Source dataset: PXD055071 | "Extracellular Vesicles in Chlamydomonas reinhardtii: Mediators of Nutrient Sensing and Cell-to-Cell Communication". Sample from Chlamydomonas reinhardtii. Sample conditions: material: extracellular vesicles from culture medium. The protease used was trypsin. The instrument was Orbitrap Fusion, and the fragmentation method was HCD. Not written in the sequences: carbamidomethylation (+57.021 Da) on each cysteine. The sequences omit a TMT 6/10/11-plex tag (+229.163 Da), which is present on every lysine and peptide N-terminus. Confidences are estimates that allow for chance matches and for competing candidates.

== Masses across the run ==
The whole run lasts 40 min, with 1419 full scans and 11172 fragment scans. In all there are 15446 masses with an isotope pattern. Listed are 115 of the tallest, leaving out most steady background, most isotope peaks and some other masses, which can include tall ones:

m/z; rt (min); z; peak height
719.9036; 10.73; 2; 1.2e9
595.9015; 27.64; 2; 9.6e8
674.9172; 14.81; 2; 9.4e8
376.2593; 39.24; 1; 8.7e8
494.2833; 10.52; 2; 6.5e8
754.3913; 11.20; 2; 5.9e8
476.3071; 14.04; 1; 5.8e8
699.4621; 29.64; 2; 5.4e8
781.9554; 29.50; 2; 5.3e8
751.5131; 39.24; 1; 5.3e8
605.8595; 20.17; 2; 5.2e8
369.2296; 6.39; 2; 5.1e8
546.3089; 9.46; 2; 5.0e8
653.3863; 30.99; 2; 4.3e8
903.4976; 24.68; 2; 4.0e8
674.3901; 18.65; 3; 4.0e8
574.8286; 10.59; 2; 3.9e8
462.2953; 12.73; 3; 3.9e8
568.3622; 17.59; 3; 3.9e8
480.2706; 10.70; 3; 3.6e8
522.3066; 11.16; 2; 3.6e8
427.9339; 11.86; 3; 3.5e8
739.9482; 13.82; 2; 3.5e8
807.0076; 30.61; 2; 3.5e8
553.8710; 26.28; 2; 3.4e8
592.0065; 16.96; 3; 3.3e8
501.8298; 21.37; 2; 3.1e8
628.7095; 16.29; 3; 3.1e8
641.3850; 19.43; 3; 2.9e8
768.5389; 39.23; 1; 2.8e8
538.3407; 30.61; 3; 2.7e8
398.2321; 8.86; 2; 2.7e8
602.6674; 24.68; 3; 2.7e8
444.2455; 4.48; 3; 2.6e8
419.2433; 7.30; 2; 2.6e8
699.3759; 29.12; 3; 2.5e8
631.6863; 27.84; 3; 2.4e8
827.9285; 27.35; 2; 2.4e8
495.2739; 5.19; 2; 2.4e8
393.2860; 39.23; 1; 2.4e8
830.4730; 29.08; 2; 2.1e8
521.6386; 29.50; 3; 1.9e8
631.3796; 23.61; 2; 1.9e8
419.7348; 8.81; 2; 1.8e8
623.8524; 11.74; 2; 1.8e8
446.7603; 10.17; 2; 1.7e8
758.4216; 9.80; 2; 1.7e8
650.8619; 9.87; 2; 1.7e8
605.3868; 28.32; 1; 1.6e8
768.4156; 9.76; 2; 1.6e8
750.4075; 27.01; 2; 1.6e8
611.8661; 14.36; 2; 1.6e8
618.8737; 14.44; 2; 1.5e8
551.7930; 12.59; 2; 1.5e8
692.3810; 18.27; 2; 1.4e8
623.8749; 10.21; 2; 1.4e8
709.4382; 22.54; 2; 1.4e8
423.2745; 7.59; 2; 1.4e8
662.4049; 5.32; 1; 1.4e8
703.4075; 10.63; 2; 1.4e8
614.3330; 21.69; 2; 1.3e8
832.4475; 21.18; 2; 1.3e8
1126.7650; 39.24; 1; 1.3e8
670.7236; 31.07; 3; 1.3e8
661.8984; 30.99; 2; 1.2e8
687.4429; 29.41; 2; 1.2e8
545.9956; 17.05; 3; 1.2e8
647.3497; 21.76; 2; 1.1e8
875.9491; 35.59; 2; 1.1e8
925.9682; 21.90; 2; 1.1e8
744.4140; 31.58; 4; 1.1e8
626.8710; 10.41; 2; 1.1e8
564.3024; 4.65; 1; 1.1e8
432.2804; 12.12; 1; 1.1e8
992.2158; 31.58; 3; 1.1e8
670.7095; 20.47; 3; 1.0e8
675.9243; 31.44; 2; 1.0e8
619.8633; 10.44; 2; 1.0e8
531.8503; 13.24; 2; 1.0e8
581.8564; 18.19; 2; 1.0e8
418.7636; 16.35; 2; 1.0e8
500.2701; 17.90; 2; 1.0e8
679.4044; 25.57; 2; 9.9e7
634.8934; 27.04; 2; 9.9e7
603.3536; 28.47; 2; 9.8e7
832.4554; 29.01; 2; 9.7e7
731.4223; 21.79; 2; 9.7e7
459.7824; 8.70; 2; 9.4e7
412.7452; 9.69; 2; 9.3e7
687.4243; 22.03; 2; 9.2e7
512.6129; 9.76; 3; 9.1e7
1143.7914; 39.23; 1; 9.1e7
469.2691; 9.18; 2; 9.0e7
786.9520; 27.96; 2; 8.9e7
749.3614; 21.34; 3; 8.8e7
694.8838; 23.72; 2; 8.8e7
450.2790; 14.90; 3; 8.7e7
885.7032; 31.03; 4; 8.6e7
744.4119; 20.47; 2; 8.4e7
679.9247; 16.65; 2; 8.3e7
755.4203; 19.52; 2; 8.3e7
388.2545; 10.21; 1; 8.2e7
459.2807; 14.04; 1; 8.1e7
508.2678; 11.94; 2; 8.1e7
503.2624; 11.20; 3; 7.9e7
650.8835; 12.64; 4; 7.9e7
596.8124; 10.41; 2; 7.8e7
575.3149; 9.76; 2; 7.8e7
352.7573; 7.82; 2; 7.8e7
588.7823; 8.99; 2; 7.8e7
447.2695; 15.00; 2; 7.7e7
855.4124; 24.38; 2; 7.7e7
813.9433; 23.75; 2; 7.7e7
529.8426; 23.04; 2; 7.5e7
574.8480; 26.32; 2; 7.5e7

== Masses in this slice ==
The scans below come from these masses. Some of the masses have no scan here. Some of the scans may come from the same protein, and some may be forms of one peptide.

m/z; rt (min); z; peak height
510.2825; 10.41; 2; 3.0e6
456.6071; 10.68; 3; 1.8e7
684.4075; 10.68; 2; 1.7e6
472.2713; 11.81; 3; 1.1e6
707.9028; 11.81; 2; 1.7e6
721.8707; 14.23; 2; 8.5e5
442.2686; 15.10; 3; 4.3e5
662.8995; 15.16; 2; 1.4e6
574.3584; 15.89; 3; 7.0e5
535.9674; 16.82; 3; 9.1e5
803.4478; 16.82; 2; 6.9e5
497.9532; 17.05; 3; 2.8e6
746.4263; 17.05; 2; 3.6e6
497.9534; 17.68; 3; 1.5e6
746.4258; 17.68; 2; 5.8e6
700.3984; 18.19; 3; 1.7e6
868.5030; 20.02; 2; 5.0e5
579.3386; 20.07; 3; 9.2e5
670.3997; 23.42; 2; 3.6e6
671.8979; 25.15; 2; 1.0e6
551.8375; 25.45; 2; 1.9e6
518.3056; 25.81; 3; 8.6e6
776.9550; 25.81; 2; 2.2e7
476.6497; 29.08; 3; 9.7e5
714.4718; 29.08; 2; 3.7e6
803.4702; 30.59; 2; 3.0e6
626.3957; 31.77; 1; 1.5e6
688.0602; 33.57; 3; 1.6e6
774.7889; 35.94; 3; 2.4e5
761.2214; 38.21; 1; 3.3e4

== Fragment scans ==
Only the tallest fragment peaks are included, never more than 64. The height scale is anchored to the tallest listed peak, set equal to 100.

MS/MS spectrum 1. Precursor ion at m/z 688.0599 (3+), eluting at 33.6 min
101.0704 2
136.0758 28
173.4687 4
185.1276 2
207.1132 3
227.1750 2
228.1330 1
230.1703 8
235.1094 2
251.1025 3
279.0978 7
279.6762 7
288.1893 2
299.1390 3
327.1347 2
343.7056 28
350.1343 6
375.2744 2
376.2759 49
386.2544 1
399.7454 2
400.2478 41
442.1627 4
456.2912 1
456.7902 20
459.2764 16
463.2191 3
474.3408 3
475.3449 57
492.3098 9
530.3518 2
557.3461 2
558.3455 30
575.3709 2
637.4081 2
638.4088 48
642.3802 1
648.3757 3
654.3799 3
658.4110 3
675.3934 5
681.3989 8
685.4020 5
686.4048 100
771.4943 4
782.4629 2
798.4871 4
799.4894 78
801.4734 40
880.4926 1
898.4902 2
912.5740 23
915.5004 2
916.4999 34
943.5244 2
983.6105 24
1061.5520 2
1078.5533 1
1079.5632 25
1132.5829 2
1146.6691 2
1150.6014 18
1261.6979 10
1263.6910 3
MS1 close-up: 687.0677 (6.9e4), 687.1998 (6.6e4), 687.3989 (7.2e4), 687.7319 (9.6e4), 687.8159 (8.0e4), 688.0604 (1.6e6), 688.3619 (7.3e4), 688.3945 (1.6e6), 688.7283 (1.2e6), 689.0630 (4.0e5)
Peptide: GTAVQLLAYDYYVK (99%)
From: Uncharacterized protein (CHLRE_09g392867v5, A0A2K3DCH9)
What each peak is: Imm-Q 101.0704, Imm-Y 136.0758, LA internal 185.1276, AY-CO internal 207.1132, LL internal 227.1750, VQ internal 228.1330, tag ion 230.1703, AY internal 235.1094, YD-CO internal 251.1025, YD internal 279.0978, YY-CO internal 299.1390, YY internal 327.1347, AYD internal 350.1343, y1+ 376.2759, YDY internal 442.1627, b3+ 459.2764, LAYD internal 463.2191, y2+ 475.3449, a4+ 530.3518, b4+ 558.3455, y3+ 638.4088, a5+ 658.4110, b5+ 686.4048, a6+ 771.4943, b6-NH3+ 782.4629, b6+ 799.4894, y4+ 801.4734, y5-H2O+ 898.4902, b7+ 912.5740, y5+ 916.4999, b8+ 983.6105, y6-H2O+ 1061.5520, y6+ 1079.5632, y7-H2O+ 1132.5829, b9+ 1146.6691, y7+ 1150.6014, b10+ 1261.6979, y8+ 1263.6910

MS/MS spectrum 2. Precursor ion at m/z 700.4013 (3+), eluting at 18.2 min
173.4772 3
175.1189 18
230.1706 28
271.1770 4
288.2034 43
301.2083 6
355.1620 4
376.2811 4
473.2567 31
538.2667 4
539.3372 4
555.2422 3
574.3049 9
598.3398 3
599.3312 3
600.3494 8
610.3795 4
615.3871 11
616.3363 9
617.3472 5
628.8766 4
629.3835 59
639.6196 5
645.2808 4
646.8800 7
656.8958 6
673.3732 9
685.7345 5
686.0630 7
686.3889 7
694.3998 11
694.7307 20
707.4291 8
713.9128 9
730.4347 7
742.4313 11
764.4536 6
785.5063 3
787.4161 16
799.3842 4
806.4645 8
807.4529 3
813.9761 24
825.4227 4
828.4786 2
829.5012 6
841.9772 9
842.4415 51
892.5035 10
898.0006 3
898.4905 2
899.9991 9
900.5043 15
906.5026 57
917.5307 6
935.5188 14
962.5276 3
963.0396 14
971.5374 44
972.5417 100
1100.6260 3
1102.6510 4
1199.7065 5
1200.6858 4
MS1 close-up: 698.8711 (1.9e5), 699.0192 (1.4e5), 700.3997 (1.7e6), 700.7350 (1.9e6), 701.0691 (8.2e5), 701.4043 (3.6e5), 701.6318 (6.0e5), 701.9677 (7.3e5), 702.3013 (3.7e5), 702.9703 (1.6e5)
Peptide: AGDTVNIKPEQAELR (99%)
From: Uncharacterized protein (CHLRE_09g392867v5, A0A2K3DCH9)
What each peak is: y1+ 175.1189, tag ion 230.1706, y2-NH3+ 271.1770, y2+ 288.2034, b1+ 301.2083, PEQ internal 355.1620, b3+ 473.2567, PEQAE internal 555.2422, b4+ 574.3049, y5-H2O+ 598.3398, y8++ 600.3494, y5+ 616.3363, b8++ 629.3835, y9++ 656.8958, b5+ 673.3732, prec-H2O+++ 694.3998, prec-NH3+++ 694.7307, y10++ 713.9128, b10++ 742.4313, b6+ 787.4161, b11++ 806.4645, y12++ 813.9761, y7-NH3+ 825.4227, b12++ 841.9772, y7+ 842.4415, y14++ 899.9991, b7+ 900.5043, b13++ 906.5026, b14++ 963.0396, y8+ 1199.7065

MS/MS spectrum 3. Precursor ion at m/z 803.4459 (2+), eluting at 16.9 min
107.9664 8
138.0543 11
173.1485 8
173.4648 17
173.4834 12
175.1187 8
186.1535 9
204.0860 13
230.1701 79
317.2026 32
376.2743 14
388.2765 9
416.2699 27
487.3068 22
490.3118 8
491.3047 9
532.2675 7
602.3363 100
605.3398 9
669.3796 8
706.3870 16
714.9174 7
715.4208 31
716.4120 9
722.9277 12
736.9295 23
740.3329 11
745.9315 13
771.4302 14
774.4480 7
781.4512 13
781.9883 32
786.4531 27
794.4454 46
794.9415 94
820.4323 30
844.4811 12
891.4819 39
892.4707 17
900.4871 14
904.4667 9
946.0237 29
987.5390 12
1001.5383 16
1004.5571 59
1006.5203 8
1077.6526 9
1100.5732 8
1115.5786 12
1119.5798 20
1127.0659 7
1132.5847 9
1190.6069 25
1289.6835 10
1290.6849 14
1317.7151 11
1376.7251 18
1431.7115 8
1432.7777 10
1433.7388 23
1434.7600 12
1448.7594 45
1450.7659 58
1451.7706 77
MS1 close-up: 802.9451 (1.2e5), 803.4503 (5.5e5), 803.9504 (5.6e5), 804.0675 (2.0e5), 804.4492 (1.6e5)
Peptide: SVADLANTNKD (99%)
From: Uncharacterized protein (CHLRE_09g392867v5, A0A2K3DCH9)
What each peak is: tag ion 230.1701, b1+ 317.2026, a2+ 388.2765, b2+ 416.2699, b3+ 487.3068, y2+ 491.3047, b4+ 602.3363, y3+ 605.3398, y4+ 706.3870, b5+ 715.4208, b10++ 736.9295, b6+ 786.4531, prec-H2O++ 794.4454, prec-NH3++ 794.9415, y5+ 820.4323, y6+ 891.4819, b7+ 900.4871, y7-NH3+ 987.5390, b8+ 1001.5383, y7+ 1004.5571, b9+ 1115.5786, y8+ 1119.5798, y9+ 1190.6069, y10+ 1289.6835, y10+ iso1 1290.6849

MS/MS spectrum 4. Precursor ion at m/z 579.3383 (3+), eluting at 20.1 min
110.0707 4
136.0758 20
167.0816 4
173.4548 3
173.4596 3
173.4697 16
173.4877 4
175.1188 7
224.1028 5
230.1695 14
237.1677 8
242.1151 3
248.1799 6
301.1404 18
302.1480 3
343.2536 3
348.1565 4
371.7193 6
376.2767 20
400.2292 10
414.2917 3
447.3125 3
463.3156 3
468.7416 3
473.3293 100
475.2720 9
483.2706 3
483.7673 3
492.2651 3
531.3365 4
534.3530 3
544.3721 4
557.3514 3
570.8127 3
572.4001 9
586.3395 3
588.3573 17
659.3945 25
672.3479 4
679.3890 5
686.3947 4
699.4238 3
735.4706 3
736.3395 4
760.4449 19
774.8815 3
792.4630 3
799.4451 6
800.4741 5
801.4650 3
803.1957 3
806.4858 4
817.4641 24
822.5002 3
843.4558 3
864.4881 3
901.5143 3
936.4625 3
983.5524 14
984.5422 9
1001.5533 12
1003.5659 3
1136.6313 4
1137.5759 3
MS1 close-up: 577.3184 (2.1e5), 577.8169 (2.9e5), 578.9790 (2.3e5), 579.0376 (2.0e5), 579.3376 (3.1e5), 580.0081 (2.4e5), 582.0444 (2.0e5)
Peptide: SSALATGPSYVPK (99%)
From: Uncharacterized protein (CHLRE_09g392867v5, A0A2K3DCH9)
What each peak is: Imm-Y 136.0758, GPS-H2O internal 224.1028, tag ion 230.1695, y2++ 237.1677, GPS internal 242.1151, PSY internal 348.1565, y1+ 376.2767, y2+ 473.3293, b3+ 475.2720, y3+ 572.4001, b4+ 588.3573, b5+ 659.3945, y4+ 735.4706, b6+ 760.4449, b7-H2O+ 799.4451, b7+ 817.4641, y5+ 822.5002, b9-H2O+ 983.5524, b9+ 1001.5533

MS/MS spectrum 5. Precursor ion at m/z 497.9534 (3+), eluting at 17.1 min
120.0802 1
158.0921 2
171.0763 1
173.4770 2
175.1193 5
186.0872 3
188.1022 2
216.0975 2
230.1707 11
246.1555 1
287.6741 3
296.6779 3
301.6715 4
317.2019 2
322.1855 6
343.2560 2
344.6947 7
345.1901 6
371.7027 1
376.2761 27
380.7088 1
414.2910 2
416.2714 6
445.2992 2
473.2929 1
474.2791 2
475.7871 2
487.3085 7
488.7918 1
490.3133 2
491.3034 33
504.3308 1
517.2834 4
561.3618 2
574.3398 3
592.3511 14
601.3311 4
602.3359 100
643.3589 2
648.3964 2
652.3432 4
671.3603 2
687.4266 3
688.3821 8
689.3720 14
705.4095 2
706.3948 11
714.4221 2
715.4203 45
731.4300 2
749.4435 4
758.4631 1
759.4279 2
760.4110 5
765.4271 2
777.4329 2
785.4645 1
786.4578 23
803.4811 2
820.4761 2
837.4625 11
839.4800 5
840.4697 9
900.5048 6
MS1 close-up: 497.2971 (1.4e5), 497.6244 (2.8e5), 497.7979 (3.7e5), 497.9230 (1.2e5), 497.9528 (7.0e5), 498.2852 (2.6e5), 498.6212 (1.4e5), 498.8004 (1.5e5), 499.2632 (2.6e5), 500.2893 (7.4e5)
Compared with scan 3, this peptide measures about 114.04 Da lighter. Shared peaks include that scan's b1+, b2+, b3+, b4+, b5+, b6+ and b7+. Shifted by that mass: scan 3's y3+ to 491.3034 (y2+ here), y4+ to 592.3511 (y3+ here), y5+ to 706.3948 (y4+ here), y6+ to 777.4329 (y5+ here).
Peptide: SVADLANTN(deam)K (99%)
From: Uncharacterized protein (CHLRE_09g392867v5, A0A2K3DCH9)
What each peak is: AN-CO internal 158.0921, AN internal 186.0872, NT-CO internal 188.1022, NT internal 216.0975, tag ion 230.1707, y2++ 246.1555, y3-H2O++ 287.6741, y3++ 296.6779, b1+ 317.2019, y4-H2O++ 344.6947, y4-NH3++ 345.1901, y1+ 376.2761, y5-NH3++ 380.7088, b2+ 416.2714, y2-H2O+ 473.2929, y2-NH3+ 474.2791, b3+ 487.3085, y2+ 491.3034, y3-H2O+ 574.3398, y3+ 592.3511, b4+ 602.3359, a5+ 687.4266, y4-H2O+ 688.3821, y4-NH3+ 689.3720, y4+ 706.3948, b5+ 715.4203, a6+ 758.4631, y5-H2O+ 759.4279, y5-NH3+ 760.4110, y5+ 777.4329, b6+ 786.4578, b7+ 900.5048

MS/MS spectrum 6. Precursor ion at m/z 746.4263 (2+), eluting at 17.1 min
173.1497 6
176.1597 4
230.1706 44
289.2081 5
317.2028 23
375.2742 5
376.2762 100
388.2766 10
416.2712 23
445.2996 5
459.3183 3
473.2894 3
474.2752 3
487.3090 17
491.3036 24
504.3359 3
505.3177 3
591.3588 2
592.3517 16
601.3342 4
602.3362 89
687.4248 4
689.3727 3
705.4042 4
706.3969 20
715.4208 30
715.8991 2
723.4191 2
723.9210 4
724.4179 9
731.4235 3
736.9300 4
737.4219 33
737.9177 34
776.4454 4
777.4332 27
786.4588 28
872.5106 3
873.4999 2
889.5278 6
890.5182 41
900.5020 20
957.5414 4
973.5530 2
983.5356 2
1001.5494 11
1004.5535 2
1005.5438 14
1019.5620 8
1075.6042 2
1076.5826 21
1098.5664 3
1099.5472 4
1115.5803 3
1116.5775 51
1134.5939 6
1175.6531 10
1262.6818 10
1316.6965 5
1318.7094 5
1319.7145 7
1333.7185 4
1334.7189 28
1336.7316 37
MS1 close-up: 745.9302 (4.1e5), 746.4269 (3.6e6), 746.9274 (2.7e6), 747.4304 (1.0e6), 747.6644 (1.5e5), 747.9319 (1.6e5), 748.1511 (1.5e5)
The same neutral mass as scan 5, at another charge and at about the same time. Shared peaks include scan 5's b5+, b6+, b7+, y1+, y2+, y3+, y4+ and y5+.
Peptide: SVADLANTN(deam)K (99%)
From: Uncharacterized protein (CHLRE_09g392867v5, A0A2K3DCH9)
What each peak is: tag ion 230.1706, a1+ 289.2081, b1+ 317.2028, y1+ 376.2762, a2+ 388.2766, b2+ 416.2712, a3+ 459.3183, y2-NH3+ 474.2752, b3+ 487.3090, y2+ 491.3036, y3+ 592.3517, b4+ 602.3362, a5+ 687.4248, y4-NH3+ 689.3727, y4+ 706.3969, b5+ 715.4208, prec-H2O++ 737.4219, prec-NH3++ 737.9177, y5+ 777.4332, b6+ 786.4588, y6-H2O+ 872.5106, y6+ 890.5182, b7+ 900.5020, a8+ 973.5530, b8-H2O+ 983.5356, b8+ 1001.5494, y7+ 1005.5438, y8+ 1076.5826, b9-H2O+ 1098.5664, b9-NH3+ 1099.5472, b9+ 1116.5775, y9+ 1175.6531

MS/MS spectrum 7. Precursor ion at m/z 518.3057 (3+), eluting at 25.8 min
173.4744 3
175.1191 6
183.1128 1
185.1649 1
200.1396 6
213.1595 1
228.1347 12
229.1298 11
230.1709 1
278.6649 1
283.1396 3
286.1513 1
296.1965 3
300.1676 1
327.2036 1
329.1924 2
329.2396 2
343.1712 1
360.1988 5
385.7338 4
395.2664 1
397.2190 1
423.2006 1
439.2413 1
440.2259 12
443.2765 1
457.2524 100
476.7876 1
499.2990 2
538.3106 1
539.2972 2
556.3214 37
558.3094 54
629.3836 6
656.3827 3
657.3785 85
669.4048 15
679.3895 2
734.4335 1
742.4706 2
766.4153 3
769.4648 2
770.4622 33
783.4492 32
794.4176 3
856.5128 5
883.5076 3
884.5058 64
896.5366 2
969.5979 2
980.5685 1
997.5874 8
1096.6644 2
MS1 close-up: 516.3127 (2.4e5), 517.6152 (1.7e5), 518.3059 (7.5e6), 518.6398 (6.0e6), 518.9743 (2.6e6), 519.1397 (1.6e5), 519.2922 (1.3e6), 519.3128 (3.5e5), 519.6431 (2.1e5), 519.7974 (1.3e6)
Peptide: VGGDVLNIVPGQR (99%)
From: Uncharacterized protein (CHLRE_09g392867v5, A0A2K3DCH9)
What each peak is: y1+ 175.1191, VL-CO internal 185.1649, LN-CO internal 200.1396, VL internal 213.1595, LN internal 228.1347, y4++ 229.1298, tag ion 230.1709, y5++ 278.6649, PGQ internal 283.1396, y2-NH3+ 286.1513, VLN internal 327.2036, b1+ 329.2396, y3-NH3+ 343.1712, y3+ 360.1988, y4-H2O+ 439.2413, y4-NH3+ 440.2259, y4+ 457.2524, y5-NH3+ 539.2972, y5+ 556.3214, b4+ 558.3094, a5+ 629.3836, b5+ 657.3785, y6+ 669.4048, a6+ 742.4706, y7-NH3+ 766.4153, b6+ 770.4622, y7+ 783.4492, a7+ 856.5128, b7+ 884.5058, y8+ 896.5366, a8+ 969.5979, b8-NH3+ 980.5685, b8+ 997.5874, b9+ 1096.6644

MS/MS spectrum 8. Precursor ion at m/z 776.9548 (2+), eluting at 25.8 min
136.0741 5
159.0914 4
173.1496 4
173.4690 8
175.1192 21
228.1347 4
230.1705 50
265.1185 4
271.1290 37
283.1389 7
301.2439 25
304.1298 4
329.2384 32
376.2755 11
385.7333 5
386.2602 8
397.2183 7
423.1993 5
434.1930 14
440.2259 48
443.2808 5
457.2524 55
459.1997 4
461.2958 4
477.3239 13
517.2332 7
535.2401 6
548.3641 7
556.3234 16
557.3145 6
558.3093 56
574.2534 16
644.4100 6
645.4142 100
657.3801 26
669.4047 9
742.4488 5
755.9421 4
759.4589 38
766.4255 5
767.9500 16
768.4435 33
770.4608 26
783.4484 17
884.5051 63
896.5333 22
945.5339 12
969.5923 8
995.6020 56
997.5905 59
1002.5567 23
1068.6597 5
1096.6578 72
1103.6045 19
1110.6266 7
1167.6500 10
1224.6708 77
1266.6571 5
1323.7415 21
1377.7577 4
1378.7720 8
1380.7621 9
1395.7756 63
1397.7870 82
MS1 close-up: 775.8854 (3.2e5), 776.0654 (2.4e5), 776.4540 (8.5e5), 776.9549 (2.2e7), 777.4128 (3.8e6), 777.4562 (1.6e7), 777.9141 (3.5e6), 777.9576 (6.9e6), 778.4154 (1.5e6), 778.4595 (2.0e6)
Same neutral mass as scan 7, at another charge and at about the same time. Recurring here: that scan's b8+, b9+, y1+, y4+, y5+, y6+, y7+ and y8+.
Peptide: VGGDVLNIVPGQR (99%)
From: Uncharacterized protein (CHLRE_09g392867v5, A0A2K3DCH9)
What each peak is: y1+ 175.1192, LN internal 228.1347, tag ion 230.1705, PGQ internal 283.1389, a1+ 301.2439, b1+ 329.2384, b2+ 386.2602, y4-NH3+ 440.2259, b3+ 443.2808, y4+ 457.2524, y5+ 556.3234, b4+ 558.3093, b5+ 657.3801, y6+ 669.4047, y7-NH3+ 766.4255, prec-H2O++ 767.9500, prec-NH3++ 768.4435, b6+ 770.4608, y7+ 783.4484, b7+ 884.5051, y8+ 896.5333, a8+ 969.5923, y9+ 995.6020, b8+ 997.5905, a9+ 1068.6597, b9+ 1096.6578, y10+ 1110.6266, y11+ 1167.6500, y12+ 1224.6708

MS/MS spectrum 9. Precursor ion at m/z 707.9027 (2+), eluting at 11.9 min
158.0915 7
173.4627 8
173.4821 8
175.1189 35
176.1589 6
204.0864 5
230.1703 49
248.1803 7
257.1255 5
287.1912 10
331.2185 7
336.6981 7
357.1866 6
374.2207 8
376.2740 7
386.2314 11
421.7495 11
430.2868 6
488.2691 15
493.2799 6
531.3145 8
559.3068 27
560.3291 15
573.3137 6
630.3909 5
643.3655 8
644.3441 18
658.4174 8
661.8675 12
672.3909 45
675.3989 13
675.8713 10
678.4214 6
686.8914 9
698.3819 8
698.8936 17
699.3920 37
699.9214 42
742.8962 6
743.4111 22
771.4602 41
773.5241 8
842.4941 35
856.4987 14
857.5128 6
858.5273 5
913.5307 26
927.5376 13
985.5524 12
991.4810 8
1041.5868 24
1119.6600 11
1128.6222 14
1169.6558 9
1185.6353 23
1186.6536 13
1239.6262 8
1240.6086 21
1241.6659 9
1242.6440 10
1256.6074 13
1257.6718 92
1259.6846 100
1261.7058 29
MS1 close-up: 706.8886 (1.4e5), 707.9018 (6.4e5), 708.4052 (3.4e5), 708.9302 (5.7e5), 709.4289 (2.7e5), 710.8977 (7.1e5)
Peptide: GSNALVAAQQAR (99%)
From: Uncharacterized protein (CHLRE_09g392867v5, A0A2K3DCH9)
What each peak is: y1-NH3+ 158.0915, y1+ 175.1189, tag ion 230.1703, b1+ 287.1912, y3-NH3+ 357.1866, b2+ 374.2207, b3+ 488.2691, b4+ 559.3068, y5+ 573.3137, y6+ 644.3441, b5+ 672.3909, prec-H2O++ 698.8936, prec-NH3++ 699.3920, y7+ 743.4111, b6+ 771.4602, b7+ 842.4941, y8+ 856.4987, b8+ 913.5307, y9+ 927.5376, b9+ 1041.5868, y11+ 1128.6222, b10+ 1169.6558

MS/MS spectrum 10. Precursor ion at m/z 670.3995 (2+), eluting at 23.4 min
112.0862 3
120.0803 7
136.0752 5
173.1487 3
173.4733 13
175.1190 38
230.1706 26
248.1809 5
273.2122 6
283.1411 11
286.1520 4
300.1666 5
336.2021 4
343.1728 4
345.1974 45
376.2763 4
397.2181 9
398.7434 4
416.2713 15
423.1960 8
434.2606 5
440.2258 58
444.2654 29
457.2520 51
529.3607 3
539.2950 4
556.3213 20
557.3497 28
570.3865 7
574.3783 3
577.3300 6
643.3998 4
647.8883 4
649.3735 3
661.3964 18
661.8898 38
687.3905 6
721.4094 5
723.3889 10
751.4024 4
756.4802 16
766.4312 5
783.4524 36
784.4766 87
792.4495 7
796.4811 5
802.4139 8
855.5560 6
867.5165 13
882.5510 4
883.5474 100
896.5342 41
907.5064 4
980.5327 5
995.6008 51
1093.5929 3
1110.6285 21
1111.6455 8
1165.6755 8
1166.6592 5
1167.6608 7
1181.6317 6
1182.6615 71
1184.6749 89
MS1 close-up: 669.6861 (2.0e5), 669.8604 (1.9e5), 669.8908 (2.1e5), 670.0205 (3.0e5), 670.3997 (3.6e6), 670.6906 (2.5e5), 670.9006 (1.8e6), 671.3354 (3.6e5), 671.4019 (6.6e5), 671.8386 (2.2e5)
Against scan 8, this peptide measures about 213.11 Da lighter. The peaks in common include that scan's y1+, y4+, y5+, y7+, y8+ and y9+. Shifted by that mass: that scan's b4+ to 345.1974 (b1+ here), b5+ to 444.2654 (b2+ here), b6+ to 557.3497 (b3+ here), b8+ to 784.4766 (b5+ here), b9+ to 883.5474 (b6+ here).
Peptide: DVLNIVPGQR (99%)
From: Uncharacterized protein (CHLRE_09g392867v5, A0A2K3DCH9)
What each peak is: Imm-R-NH3 112.0862, y1+ 175.1190, tag ion 230.1706, PGQ internal 283.1411, y2-NH3+ 286.1520, y3-NH3+ 343.1728, b1+ 345.1974, a2+ 416.2713, y4-NH3+ 440.2258, b2+ 444.2654, y4+ 457.2520, a3+ 529.3607, y5-NH3+ 539.2950, y5+ 556.3213, b3+ 557.3497, prec-H2O++ 661.3964, prec-NH3++ 661.8898, a5+ 756.4802, y7+ 783.4524, b5+ 784.4766, a6+ 855.5560, b6+ 883.5474, y8+ 896.5342, y9+ 995.6008, b9+ 1165.6755

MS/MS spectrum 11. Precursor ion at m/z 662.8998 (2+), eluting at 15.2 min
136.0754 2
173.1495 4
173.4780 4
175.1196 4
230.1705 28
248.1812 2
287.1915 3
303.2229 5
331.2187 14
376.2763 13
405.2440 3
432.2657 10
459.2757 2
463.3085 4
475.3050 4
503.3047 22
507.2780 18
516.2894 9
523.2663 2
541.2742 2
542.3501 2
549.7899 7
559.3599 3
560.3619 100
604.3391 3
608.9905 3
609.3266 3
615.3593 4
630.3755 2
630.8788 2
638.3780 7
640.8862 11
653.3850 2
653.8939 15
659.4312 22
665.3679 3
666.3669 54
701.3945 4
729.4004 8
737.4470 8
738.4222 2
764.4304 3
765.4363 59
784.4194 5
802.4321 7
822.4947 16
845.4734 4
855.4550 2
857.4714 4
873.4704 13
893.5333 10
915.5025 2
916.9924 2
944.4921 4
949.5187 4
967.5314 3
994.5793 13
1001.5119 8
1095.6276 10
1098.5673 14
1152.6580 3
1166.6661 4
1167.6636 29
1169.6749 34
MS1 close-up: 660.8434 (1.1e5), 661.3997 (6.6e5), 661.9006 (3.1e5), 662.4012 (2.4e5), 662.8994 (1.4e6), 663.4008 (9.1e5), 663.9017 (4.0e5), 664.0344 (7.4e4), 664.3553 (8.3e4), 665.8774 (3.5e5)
Peptide: TTAYVPSK (99%)
From: Uncharacterized protein (CHLRE_09g392867v5, A0A2K3DCH9)
What each peak is: Imm-Y 136.0754, tag ion 230.1705, a1+ 303.2229, b1+ 331.2187, y1+ 376.2763, b2+ 432.2657, y2+ 463.3085, a3+ 475.3050, b3+ 503.3047, y3-H2O+ 542.3501, y3+ 560.3619, prec-H2O++ 653.8939, y4+ 659.4312, b4+ 666.3669, b5+ 765.4363, y5+ 822.4947, y6+ 893.5333, b7+ 949.5187, y7+ 994.5793

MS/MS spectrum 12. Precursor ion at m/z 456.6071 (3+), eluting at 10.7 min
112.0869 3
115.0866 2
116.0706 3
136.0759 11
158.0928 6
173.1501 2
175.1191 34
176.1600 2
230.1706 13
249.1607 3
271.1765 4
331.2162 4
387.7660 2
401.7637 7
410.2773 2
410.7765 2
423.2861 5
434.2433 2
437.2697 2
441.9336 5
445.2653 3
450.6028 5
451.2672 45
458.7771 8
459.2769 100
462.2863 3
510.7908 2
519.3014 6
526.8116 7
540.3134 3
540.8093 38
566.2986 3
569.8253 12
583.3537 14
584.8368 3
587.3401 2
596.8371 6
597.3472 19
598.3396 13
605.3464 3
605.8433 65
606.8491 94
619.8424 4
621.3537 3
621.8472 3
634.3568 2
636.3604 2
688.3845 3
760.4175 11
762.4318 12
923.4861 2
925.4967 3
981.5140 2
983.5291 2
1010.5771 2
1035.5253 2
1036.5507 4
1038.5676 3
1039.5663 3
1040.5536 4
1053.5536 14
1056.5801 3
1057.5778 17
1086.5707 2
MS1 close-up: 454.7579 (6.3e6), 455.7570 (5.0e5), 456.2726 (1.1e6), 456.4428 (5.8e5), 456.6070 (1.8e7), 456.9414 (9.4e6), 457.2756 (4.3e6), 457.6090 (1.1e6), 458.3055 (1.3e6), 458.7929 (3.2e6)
Peptide: TNKDYLR (99%)
From: Uncharacterized protein (CHLRE_09g392867v5, A0A2K3DCH9)
What each peak is: Imm-R-NH3 112.0869, Imm-Y 136.0759, y1-NH3+ 158.0928, y1+ 175.1191, tag ion 230.1706, y2-NH3+ 271.1765, b1+ 331.2162, b3++ 401.7637, y3-NH3+ 434.2433, b2+ 445.2653, prec-H2O+++ 450.6028, y3+ 451.2672, b4++ 459.2769, y6-NH3++ 510.7908, y6++ 519.3014, b5++ 540.8093, y4+ 566.2986, NKD internal 587.3401, b6++ 597.3472, KDY internal 636.3604

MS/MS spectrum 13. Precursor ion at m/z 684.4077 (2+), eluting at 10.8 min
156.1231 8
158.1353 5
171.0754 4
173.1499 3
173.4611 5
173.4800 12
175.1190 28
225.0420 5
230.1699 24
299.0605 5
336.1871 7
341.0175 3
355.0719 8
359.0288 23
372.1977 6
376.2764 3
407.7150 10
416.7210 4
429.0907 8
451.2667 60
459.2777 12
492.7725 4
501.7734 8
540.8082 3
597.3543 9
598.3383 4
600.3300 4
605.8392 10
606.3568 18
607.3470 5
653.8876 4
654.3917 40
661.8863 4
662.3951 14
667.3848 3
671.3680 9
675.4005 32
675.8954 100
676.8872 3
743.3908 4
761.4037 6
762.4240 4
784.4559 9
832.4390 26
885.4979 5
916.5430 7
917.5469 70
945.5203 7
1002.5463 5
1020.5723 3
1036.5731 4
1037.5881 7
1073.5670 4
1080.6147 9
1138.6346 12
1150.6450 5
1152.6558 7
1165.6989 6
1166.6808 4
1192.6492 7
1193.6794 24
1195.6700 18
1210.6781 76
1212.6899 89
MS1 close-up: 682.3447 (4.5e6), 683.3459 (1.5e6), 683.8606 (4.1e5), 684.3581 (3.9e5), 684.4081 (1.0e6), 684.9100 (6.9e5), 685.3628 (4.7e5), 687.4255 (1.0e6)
Same neutral mass as scan 12, in a different charge state and at about the same time. Shared peaks include scan 12's b4++, b5++, b6++, y1+ and y3+.
Peptide: TNKDYLR (65%)
From: Uncharacterized protein (CHLRE_09g392867v5, A0A2K3DCH9), if the peptide is right
What each peak is: y1+ 175.1190, tag ion 230.1699, y3+ 451.2667, b4++ 459.2777, b5++ 540.8082, b6++ 597.3543, prec-H2O++ 675.4005, prec-NH3++ 675.8954, b4+ 917.5469, y6-NH3+ 1020.5723, y6+ 1037.5881, b5+ 1080.6147, a6+ 1165.6989, b6+ 1193.6794

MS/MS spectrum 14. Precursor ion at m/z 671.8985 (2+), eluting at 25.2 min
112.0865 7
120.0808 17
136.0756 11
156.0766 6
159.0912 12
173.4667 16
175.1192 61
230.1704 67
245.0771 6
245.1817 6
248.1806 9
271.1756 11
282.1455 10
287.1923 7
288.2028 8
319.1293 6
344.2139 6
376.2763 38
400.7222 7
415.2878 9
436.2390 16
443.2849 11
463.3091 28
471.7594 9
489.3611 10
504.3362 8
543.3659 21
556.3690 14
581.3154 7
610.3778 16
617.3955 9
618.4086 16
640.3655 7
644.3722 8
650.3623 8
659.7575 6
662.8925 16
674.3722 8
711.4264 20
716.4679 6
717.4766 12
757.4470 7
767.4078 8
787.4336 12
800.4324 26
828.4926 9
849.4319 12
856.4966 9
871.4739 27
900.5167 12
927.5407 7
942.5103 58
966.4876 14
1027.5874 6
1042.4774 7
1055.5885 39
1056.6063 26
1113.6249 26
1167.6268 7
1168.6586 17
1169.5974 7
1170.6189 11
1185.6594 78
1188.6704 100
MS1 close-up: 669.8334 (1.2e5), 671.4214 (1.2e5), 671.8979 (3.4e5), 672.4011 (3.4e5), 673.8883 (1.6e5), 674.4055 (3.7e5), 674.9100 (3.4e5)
Peptide: GGVIDEAALLR (99%)
From: D-3-phosphoglycerate dehydrogenase (CHLRE_07g344600v5, A0A2K3DKT2)
What each peak is: Imm-R-NH3 112.0865, y1+ 175.1192, tag ion 230.1704, y2-NH3+ 271.1756, b1+ 287.1923, y2+ 288.2028, b2+ 344.2139, a3+ 415.2878, b3+ 443.2849, y5+ 543.3659, b4+ 556.3690, prec-H2O++ 662.8925, y7+ 787.4336, b6+ 800.4324, b7+ 871.4739, y8+ 900.5167, b8+ 942.5103, b9+ 1055.5885, y10+ 1056.6063

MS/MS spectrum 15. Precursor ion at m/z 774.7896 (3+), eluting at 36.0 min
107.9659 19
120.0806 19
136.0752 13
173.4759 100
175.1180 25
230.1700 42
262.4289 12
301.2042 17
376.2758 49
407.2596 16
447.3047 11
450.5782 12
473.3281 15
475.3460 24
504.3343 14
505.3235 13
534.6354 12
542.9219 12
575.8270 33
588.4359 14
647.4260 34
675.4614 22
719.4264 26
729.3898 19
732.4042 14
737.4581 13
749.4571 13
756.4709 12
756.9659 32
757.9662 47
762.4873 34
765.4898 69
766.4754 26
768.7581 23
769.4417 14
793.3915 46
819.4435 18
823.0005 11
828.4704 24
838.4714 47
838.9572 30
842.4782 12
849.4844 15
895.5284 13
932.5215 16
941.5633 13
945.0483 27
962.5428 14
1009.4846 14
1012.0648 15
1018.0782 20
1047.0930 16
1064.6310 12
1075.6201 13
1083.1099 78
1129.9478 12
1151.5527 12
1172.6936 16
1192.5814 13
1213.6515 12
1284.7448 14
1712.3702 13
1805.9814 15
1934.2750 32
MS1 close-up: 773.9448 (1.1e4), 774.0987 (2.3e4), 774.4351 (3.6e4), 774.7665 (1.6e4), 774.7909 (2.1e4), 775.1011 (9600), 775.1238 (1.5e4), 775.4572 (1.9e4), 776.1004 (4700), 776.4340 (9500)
Peptide: ATFEDKPLLSDIVFLR (85%)
From: Bms1-type G domain-containing protein (CHLRE_10g445600v5, A0A2K3DAU6)
What each peak is: Imm-F 120.0806, y1+ 175.1180, tag ion 230.1700, b1+ 301.2042, b6++ 575.8270, y5+ 647.4260, y11-H2O++ 756.4709, y11-NH3++ 756.9659, y11++ 765.4898, b5+ 793.3915, y12++ 823.0005, b11++ 838.4714, y7+ 849.4844, b14++ 1018.0782, y10+ 1172.6936

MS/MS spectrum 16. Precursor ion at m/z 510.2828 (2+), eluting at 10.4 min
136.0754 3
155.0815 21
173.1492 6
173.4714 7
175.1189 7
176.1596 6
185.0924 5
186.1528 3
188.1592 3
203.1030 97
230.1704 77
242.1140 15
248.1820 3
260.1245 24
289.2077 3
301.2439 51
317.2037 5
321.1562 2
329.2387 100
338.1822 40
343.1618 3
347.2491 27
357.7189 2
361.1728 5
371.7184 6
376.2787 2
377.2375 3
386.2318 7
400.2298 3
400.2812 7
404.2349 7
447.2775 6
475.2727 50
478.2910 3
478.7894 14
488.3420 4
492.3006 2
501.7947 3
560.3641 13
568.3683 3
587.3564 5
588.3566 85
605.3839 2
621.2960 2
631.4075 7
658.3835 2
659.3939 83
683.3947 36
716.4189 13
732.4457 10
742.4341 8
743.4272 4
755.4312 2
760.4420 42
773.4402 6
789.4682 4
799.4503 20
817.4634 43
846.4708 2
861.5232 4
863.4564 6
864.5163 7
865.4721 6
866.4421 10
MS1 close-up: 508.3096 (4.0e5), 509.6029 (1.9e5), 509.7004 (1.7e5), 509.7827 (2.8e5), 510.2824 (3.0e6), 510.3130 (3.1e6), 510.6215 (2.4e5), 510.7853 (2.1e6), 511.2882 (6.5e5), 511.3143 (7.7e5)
Against scan 4, the neutral mass is about 716.44 Da lighter. Recurring here: that scan's b3+, b4+, b5+, b6+ and b7+.
Peptide: SSALATGPS (99%)
From: Uncharacterized protein (CHLRE_09g392867v5, A0A2K3DCH9)
What each peak is: GP internal 155.0815, y2-H2O+ 185.0924, y2+ 203.1030, tag ion 230.1704, y3-H2O+ 242.1140, y3+ 260.1245, a1+ 289.2077, b1+ 317.2037, y4-H2O+ 343.1618, y4+ 361.1728, b2+ 404.2349, a3+ 447.2775, b3+ 475.2727, a4+ 560.3641, b4+ 588.3566, b5+ 659.3939, a6+ 732.4457, b6-H2O+ 742.4341, b6+ 760.4420, a7+ 789.4682, b7-H2O+ 799.4503, b7+ 817.4634

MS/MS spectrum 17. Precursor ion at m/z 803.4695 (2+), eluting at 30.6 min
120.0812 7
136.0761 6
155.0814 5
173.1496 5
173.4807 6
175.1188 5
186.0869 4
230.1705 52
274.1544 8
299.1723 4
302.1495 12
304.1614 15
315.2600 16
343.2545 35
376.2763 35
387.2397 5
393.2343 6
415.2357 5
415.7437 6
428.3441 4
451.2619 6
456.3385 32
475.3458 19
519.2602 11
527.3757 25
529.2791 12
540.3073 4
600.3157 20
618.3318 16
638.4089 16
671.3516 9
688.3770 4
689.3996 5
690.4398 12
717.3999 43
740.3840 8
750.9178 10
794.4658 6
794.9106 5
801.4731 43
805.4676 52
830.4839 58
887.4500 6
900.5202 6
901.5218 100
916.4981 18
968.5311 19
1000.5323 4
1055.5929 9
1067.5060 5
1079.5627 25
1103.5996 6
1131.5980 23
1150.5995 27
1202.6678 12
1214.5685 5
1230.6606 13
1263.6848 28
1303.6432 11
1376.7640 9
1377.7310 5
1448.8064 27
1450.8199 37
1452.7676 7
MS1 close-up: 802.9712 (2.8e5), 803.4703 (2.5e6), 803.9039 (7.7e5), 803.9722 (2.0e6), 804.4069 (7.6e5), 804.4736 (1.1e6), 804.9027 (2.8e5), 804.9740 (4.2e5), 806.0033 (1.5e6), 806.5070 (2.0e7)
Relative to scan 1, this peptide measures about 456.23 Da lighter. Recurring here: that scan's y1+, y2+, y3+, y4+, y5+, y6+, y7+ and y8+. Shifted by that mass: that scan's b6+ to 343.2545 (b1+ here), b7+ to 456.3385 (b2+ here), b8+ to 527.3757 (b3+ here), b9+ to 690.4398 (b4+ here), b10+ to 805.4676 (b5+ here).
Peptide: LLAYDYYVK (99%)
From: Uncharacterized protein (CHLRE_09g392867v5, A0A2K3DCH9)
What each peak is: Imm-Y 136.0761, tag ion 230.1705, a1+ 315.2600, b1+ 343.2545, y1+ 376.2763, a2+ 428.3441, b2+ 456.3385, y2+ 475.3458, b3+ 527.3757, y3+ 638.4089, b4+ 690.4398, prec-H2O++ 794.4658, y4+ 801.4731, b5+ 805.4676, y5+ 916.4981, b6+ 968.5311, y6+ 1079.5627, a7+ 1103.5996, b7+ 1131.5980, y7+ 1150.5995, a8+ 1202.6678, b8+ 1230.6606, y8+ 1263.6848

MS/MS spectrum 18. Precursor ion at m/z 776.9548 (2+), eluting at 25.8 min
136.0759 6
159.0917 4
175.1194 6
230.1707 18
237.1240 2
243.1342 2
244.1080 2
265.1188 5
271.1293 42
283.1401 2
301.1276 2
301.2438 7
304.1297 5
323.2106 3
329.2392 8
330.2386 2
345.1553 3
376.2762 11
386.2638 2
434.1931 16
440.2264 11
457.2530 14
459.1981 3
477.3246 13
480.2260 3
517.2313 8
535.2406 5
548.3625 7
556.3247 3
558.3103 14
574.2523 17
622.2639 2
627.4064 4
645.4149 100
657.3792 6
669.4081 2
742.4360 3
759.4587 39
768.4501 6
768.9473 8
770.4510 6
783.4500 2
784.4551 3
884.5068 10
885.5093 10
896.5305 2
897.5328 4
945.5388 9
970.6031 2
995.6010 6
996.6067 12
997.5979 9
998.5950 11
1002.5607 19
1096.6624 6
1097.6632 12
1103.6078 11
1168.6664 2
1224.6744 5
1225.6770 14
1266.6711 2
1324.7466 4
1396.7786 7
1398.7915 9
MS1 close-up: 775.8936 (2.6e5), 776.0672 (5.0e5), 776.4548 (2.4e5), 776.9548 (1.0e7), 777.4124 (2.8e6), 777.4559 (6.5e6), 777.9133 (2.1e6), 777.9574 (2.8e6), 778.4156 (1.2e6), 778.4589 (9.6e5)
The same precursor as scan 8 and at about the same time. Shared peaks include that scan's y1+, y4+, y5+, y6+, y7+, y8+, y9+ and y12+.
Peptide: VGGDVLNIVPGQR (99%)
From: Uncharacterized protein (CHLRE_09g392867v5, A0A2K3DCH9)
What each peak is: y1+ 175.1194, tag ion 230.1707, PGQ internal 283.1401, a1+ 301.2438, b1+ 329.2392, b2+ 386.2638, y4-NH3+ 440.2264, y4+ 457.2530, y5+ 556.3247, b4+ 558.3103, b5+ 657.3792, y6+ 669.4081, prec-NH3++ 768.4501, prec-NH3++ iso1 768.9473, y7+ 783.4500, b7+ 884.5068, b7+ iso1 885.5093, y8+ 896.5305, y9+ 995.6010, b8+ 997.5979, b8+ iso1 998.5950, b9+ 1096.6624, y12+ 1224.6744

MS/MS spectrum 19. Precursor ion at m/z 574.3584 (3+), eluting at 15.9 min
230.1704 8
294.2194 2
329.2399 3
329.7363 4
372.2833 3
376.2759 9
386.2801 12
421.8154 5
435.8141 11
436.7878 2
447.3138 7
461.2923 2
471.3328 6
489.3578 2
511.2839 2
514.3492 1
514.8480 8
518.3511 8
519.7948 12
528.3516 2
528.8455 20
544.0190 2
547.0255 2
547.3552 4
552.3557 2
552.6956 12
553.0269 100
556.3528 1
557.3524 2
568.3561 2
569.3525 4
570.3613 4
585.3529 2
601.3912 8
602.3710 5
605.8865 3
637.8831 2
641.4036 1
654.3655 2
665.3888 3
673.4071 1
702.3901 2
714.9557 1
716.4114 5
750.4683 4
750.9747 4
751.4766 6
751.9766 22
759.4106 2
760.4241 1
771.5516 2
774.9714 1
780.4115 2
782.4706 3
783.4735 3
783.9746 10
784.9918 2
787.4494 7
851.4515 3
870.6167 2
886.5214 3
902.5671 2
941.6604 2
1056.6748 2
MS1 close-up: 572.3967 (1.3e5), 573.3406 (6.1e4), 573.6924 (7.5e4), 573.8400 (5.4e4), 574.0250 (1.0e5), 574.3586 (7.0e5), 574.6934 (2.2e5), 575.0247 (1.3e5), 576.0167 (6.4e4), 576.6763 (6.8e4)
Peptide: KALVADM(ox)AAK (99%)
From: Large ribosomal subunit protein uL15/eL18 domain-containing protein (CHLRE_14g612450v5, A0A2K3CXF2)
What each peak is: tag ion 230.1704, b1++ 294.2194, b2++ 329.7363, y1+ 376.2759, b3++ 386.2801, b4++ 435.8141, y2+ 447.3138, b5++ 471.3328, y3+ 518.3511, b6++ 528.8455, prec-CH4SO+++ 553.0269, prec-H2O+++ 568.3561, y4-CH4SO+ 601.3912, b7++ 602.3710, b8++ 637.8831, y4+ 665.3888, b9++ 673.4071, y5-CH4SO+ 716.4114, b3+ 771.5516, y5+ 780.4115, y6-CH4SO+ 787.4494, y6+ 851.4515, b4+ 870.6167, y7-CH4SO+ 886.5214, b5+ 941.6604, b6+ 1056.6748

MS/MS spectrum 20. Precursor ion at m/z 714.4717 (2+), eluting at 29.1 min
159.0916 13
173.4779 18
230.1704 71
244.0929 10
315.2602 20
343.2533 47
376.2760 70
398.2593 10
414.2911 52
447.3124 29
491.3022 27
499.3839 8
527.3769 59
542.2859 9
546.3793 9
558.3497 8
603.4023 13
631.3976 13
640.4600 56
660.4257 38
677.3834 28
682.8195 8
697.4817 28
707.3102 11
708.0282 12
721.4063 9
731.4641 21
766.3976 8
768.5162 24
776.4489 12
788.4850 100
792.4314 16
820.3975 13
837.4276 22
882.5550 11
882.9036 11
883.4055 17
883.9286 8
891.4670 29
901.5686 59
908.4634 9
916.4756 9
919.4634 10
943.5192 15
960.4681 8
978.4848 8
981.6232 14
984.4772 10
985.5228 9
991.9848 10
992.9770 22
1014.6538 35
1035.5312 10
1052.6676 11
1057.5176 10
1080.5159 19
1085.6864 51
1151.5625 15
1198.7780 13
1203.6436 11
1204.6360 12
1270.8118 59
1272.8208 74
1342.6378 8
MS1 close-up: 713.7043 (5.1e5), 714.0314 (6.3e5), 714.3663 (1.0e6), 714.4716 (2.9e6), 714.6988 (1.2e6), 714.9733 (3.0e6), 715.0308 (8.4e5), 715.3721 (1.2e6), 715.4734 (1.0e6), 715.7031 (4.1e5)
Peptide: LALLGAGGVAK (99%)
From: Uncharacterized protein (CHLRE_09g392867v5, A0A2K3DCH9)
What each peak is: tag ion 230.1704, a1+ 315.2602, b1+ 343.2533, y1+ 376.2760, b2+ 414.2911, y2+ 447.3124, a3+ 499.3839, b3+ 527.3769, y3+ 546.3793, y4+ 603.4023, b4+ 640.4600, y5+ 660.4257, b5+ 697.4817, y6+ 731.4641, b6+ 768.5162, y7+ 788.4850, b8+ 882.5550, y8+ 901.5686, b9+ 981.6232, y9+ 1014.6538, b10+ 1052.6676, y10+ 1085.6864

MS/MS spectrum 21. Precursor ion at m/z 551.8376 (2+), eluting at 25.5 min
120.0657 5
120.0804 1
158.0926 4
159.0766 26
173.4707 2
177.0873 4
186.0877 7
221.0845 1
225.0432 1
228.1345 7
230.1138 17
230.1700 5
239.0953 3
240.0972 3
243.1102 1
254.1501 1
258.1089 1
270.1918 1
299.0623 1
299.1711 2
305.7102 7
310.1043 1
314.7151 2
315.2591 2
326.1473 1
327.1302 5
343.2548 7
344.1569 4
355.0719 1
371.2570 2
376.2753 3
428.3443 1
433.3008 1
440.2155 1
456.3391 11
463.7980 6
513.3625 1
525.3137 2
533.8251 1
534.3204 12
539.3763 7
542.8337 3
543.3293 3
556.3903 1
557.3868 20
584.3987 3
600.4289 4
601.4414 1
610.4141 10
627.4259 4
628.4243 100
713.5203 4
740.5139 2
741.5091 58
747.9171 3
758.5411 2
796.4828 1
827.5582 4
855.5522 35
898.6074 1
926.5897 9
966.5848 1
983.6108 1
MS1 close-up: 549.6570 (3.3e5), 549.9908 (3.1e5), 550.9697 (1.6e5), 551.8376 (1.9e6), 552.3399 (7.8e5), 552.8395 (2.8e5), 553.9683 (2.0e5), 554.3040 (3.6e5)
Peptide: LITAINAGT (99%)
From: Uncharacterized protein (CHLRE_09g392867v5, A0A2K3DCH9)
What each peak is: y1+ 120.0657, NA-CO internal 158.0926, y2-H2O+ 159.0766, y2+ 177.0873, NA internal 186.0877, IN internal 228.1345, y3-H2O+ 230.1138, tag ion 230.1700, NAG internal 243.1102, AIN internal 299.1711, a1+ 315.2591, b1+ 343.2548, y4-H2O+ 344.1569, a2+ 428.3443, b2+ 456.3391, b3-H2O+ 539.3763, prec-H2O++ 542.8337, prec-NH3++ 543.3293, b3+ 557.3868, a4+ 600.4289, b4-H2O+ 610.4141, b4+ 628.4243, b5+ 741.5091, a6+ 827.5582, b6+ 855.5522, b7+ 926.5897, b8-NH3+ 966.5848, b8+ 983.6108

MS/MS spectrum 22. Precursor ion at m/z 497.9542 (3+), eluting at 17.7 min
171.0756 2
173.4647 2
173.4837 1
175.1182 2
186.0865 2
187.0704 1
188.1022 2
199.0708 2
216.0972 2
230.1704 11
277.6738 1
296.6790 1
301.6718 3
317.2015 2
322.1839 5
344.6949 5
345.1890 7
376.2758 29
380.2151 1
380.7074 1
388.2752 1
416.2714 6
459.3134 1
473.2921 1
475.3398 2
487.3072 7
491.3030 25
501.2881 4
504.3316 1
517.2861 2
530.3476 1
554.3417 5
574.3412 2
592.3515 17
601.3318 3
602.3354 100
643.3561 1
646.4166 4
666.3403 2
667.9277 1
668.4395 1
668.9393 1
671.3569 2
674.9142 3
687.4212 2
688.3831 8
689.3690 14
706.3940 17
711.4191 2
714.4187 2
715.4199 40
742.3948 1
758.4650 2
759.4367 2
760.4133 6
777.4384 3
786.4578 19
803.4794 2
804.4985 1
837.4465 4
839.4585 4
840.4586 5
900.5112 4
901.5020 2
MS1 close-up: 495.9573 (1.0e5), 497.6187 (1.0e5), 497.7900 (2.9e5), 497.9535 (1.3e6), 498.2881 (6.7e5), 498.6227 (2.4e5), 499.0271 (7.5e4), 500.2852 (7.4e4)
The same precursor as scan 5. Recurring here: that scan's b5+, b6+, y1+, y2+, y3+, y3++, y4+ and y5+.
Peptide: SVADLANTN(deam)K (99%)
From: Uncharacterized protein (CHLRE_09g392867v5, A0A2K3DCH9)
What each peak is: AN internal 186.0865, AD internal 187.0704, NT-CO internal 188.1022, NT internal 216.0972, tag ion 230.1704, y3++ 296.6790, b1+ 317.2015, y4-H2O++ 344.6949, y4-NH3++ 345.1890, y1+ 376.2758, y5-H2O++ 380.2151, y5-NH3++ 380.7074, a2+ 388.2752, b2+ 416.2714, a3+ 459.3134, y2-H2O+ 473.2921, b3+ 487.3072, y2+ 491.3030, y3-H2O+ 574.3412, y3+ 592.3515, b4+ 602.3354, a5+ 687.4212, y4-H2O+ 688.3831, y4-NH3+ 689.3690, y4+ 706.3940, b5+ 715.4199, a6+ 758.4650, y5+ 777.4384, b6+ 786.4578

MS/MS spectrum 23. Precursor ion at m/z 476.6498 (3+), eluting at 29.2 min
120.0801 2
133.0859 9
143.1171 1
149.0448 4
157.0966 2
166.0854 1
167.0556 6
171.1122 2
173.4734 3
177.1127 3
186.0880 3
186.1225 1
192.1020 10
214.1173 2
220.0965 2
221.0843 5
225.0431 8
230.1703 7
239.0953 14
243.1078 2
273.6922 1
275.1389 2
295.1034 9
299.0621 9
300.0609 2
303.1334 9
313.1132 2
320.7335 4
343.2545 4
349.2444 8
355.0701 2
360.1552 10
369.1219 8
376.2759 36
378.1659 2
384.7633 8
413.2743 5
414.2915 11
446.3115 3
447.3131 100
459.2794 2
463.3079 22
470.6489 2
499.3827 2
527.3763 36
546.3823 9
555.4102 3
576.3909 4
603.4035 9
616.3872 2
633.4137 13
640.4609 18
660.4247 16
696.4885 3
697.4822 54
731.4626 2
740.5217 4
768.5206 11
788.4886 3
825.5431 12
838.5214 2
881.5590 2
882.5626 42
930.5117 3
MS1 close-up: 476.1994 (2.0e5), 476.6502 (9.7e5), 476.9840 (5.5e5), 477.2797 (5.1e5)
The same neutral mass as scan 20, in a different charge state and at about the same time. Shared peaks include scan 20's b8+, y1+, y2+, y3+, y4+, y5+, y6+ and y7+.
Peptide: LALLGAGGVAK (99%)
From: Uncharacterized protein (CHLRE_09g392867v5, A0A2K3DCH9)
What each peak is: LG-CO internal 143.1171, GV internal 157.0966, LG internal 171.1122, GAG internal 186.0880, GGV internal 214.1173, tag ion 230.1703, GAGG internal 243.1078, y3++ 273.6922, b1+ 343.2545, y1+ 376.2759, b2+ 414.2915, y2+ 447.3131, prec-H2O+++ 470.6489, a3+ 499.3827, b3+ 527.3763, y3+ 546.3823, y4+ 603.4035, b4+ 640.4609, y5+ 660.4247, b5+ 697.4822, y6+ 731.4626, a6+ 740.5217, b6+ 768.5206, y7+ 788.4886, b7+ 825.5431, b8+ 882.5626

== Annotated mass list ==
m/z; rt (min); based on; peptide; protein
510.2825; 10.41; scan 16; SSALATGPS; Uncharacterized protein (A0A2K3DCH9)
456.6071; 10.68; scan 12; TNKDYLR; Uncharacterized protein (A0A2K3DCH9)
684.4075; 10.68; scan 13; TNKDYLR (uncertain); Uncharacterized protein (A0A2K3DCH9), if the peptide is right
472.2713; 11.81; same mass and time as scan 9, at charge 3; GSNALVAAQQAR; Uncharacterized protein (A0A2K3DCH9)
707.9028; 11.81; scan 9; GSNALVAAQQAR; Uncharacterized protein (A0A2K3DCH9)
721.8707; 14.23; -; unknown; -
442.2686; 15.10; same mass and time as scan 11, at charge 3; TTAYVPSK; Uncharacterized protein (A0A2K3DCH9)
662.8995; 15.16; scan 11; TTAYVPSK; Uncharacterized protein (A0A2K3DCH9)
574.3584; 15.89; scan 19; KALVADM(ox)AAK; Large ribosomal subunit protein uL15/eL18 domain-containing protein (A0A2K3CXF2)
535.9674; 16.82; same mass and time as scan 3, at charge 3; SVADLANTNKD; Uncharacterized protein (A0A2K3DCH9)
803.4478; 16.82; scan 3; SVADLANTNKD; Uncharacterized protein (A0A2K3DCH9)
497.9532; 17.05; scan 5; SVADLANTN(deam)K; Uncharacterized protein (A0A2K3DCH9)
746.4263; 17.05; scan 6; SVADLANTN(deam)K; Uncharacterized protein (A0A2K3DCH9)
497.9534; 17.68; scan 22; SVADLANTN(deam)K; Uncharacterized protein (A0A2K3DCH9)
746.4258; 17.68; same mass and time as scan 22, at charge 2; SVADLANTN(deam)K; Uncharacterized protein (A0A2K3DCH9)
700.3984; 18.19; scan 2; AGDTVNIKPEQAELR; Uncharacterized protein (A0A2K3DCH9)
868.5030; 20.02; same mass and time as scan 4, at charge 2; SSALATGPSYVPK; Uncharacterized protein (A0A2K3DCH9)
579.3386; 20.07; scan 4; SSALATGPSYVPK; Uncharacterized protein (A0A2K3DCH9)
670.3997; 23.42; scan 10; DVLNIVPGQR; Uncharacterized protein (A0A2K3DCH9)
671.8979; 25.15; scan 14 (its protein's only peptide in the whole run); GGVIDEAALLR; D-3-phosphoglycerate dehydrogenase (A0A2K3DKT2) (rests on one peptide)
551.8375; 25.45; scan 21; LITAINAGT; Uncharacterized protein (A0A2K3DCH9)
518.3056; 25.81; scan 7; VGGDVLNIVPGQR; Uncharacterized protein (A0A2K3DCH9)
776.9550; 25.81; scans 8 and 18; VGGDVLNIVPGQR; Uncharacterized protein (A0A2K3DCH9)
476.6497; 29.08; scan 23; LALLGAGGVAK; Uncharacterized protein (A0A2K3DCH9)
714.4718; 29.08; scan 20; LALLGAGGVAK; Uncharacterized protein (A0A2K3DCH9)
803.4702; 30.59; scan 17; LLAYDYYVK; Uncharacterized protein (A0A2K3DCH9)
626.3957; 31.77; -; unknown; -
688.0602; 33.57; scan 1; GTAVQLLAYDYYVK; Uncharacterized protein (A0A2K3DCH9)
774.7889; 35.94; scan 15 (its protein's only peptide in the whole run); ATFEDKPLLSDIVFLR; Bms1-type G domain-containing protein (A0A2K3DAU6) (rests on one peptide)
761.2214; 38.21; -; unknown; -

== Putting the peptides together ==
- Scans 1, 2, 3, 4, 5, 6, 7, 8, 9, 10, 11, 12, 16, 17, 18, 20, 21, 22 and 23: 14 peptides of Uncharacterized protein (CHLRE_09g392867v5, A0A2K3DCH9). These scans cover residues 3729-3756, 3798-3808, 3832-3844, 3852-3859, 4084-4097, 4109-4122 and 4243-4263 of its 4389 residues. Scan 13 may belong here too.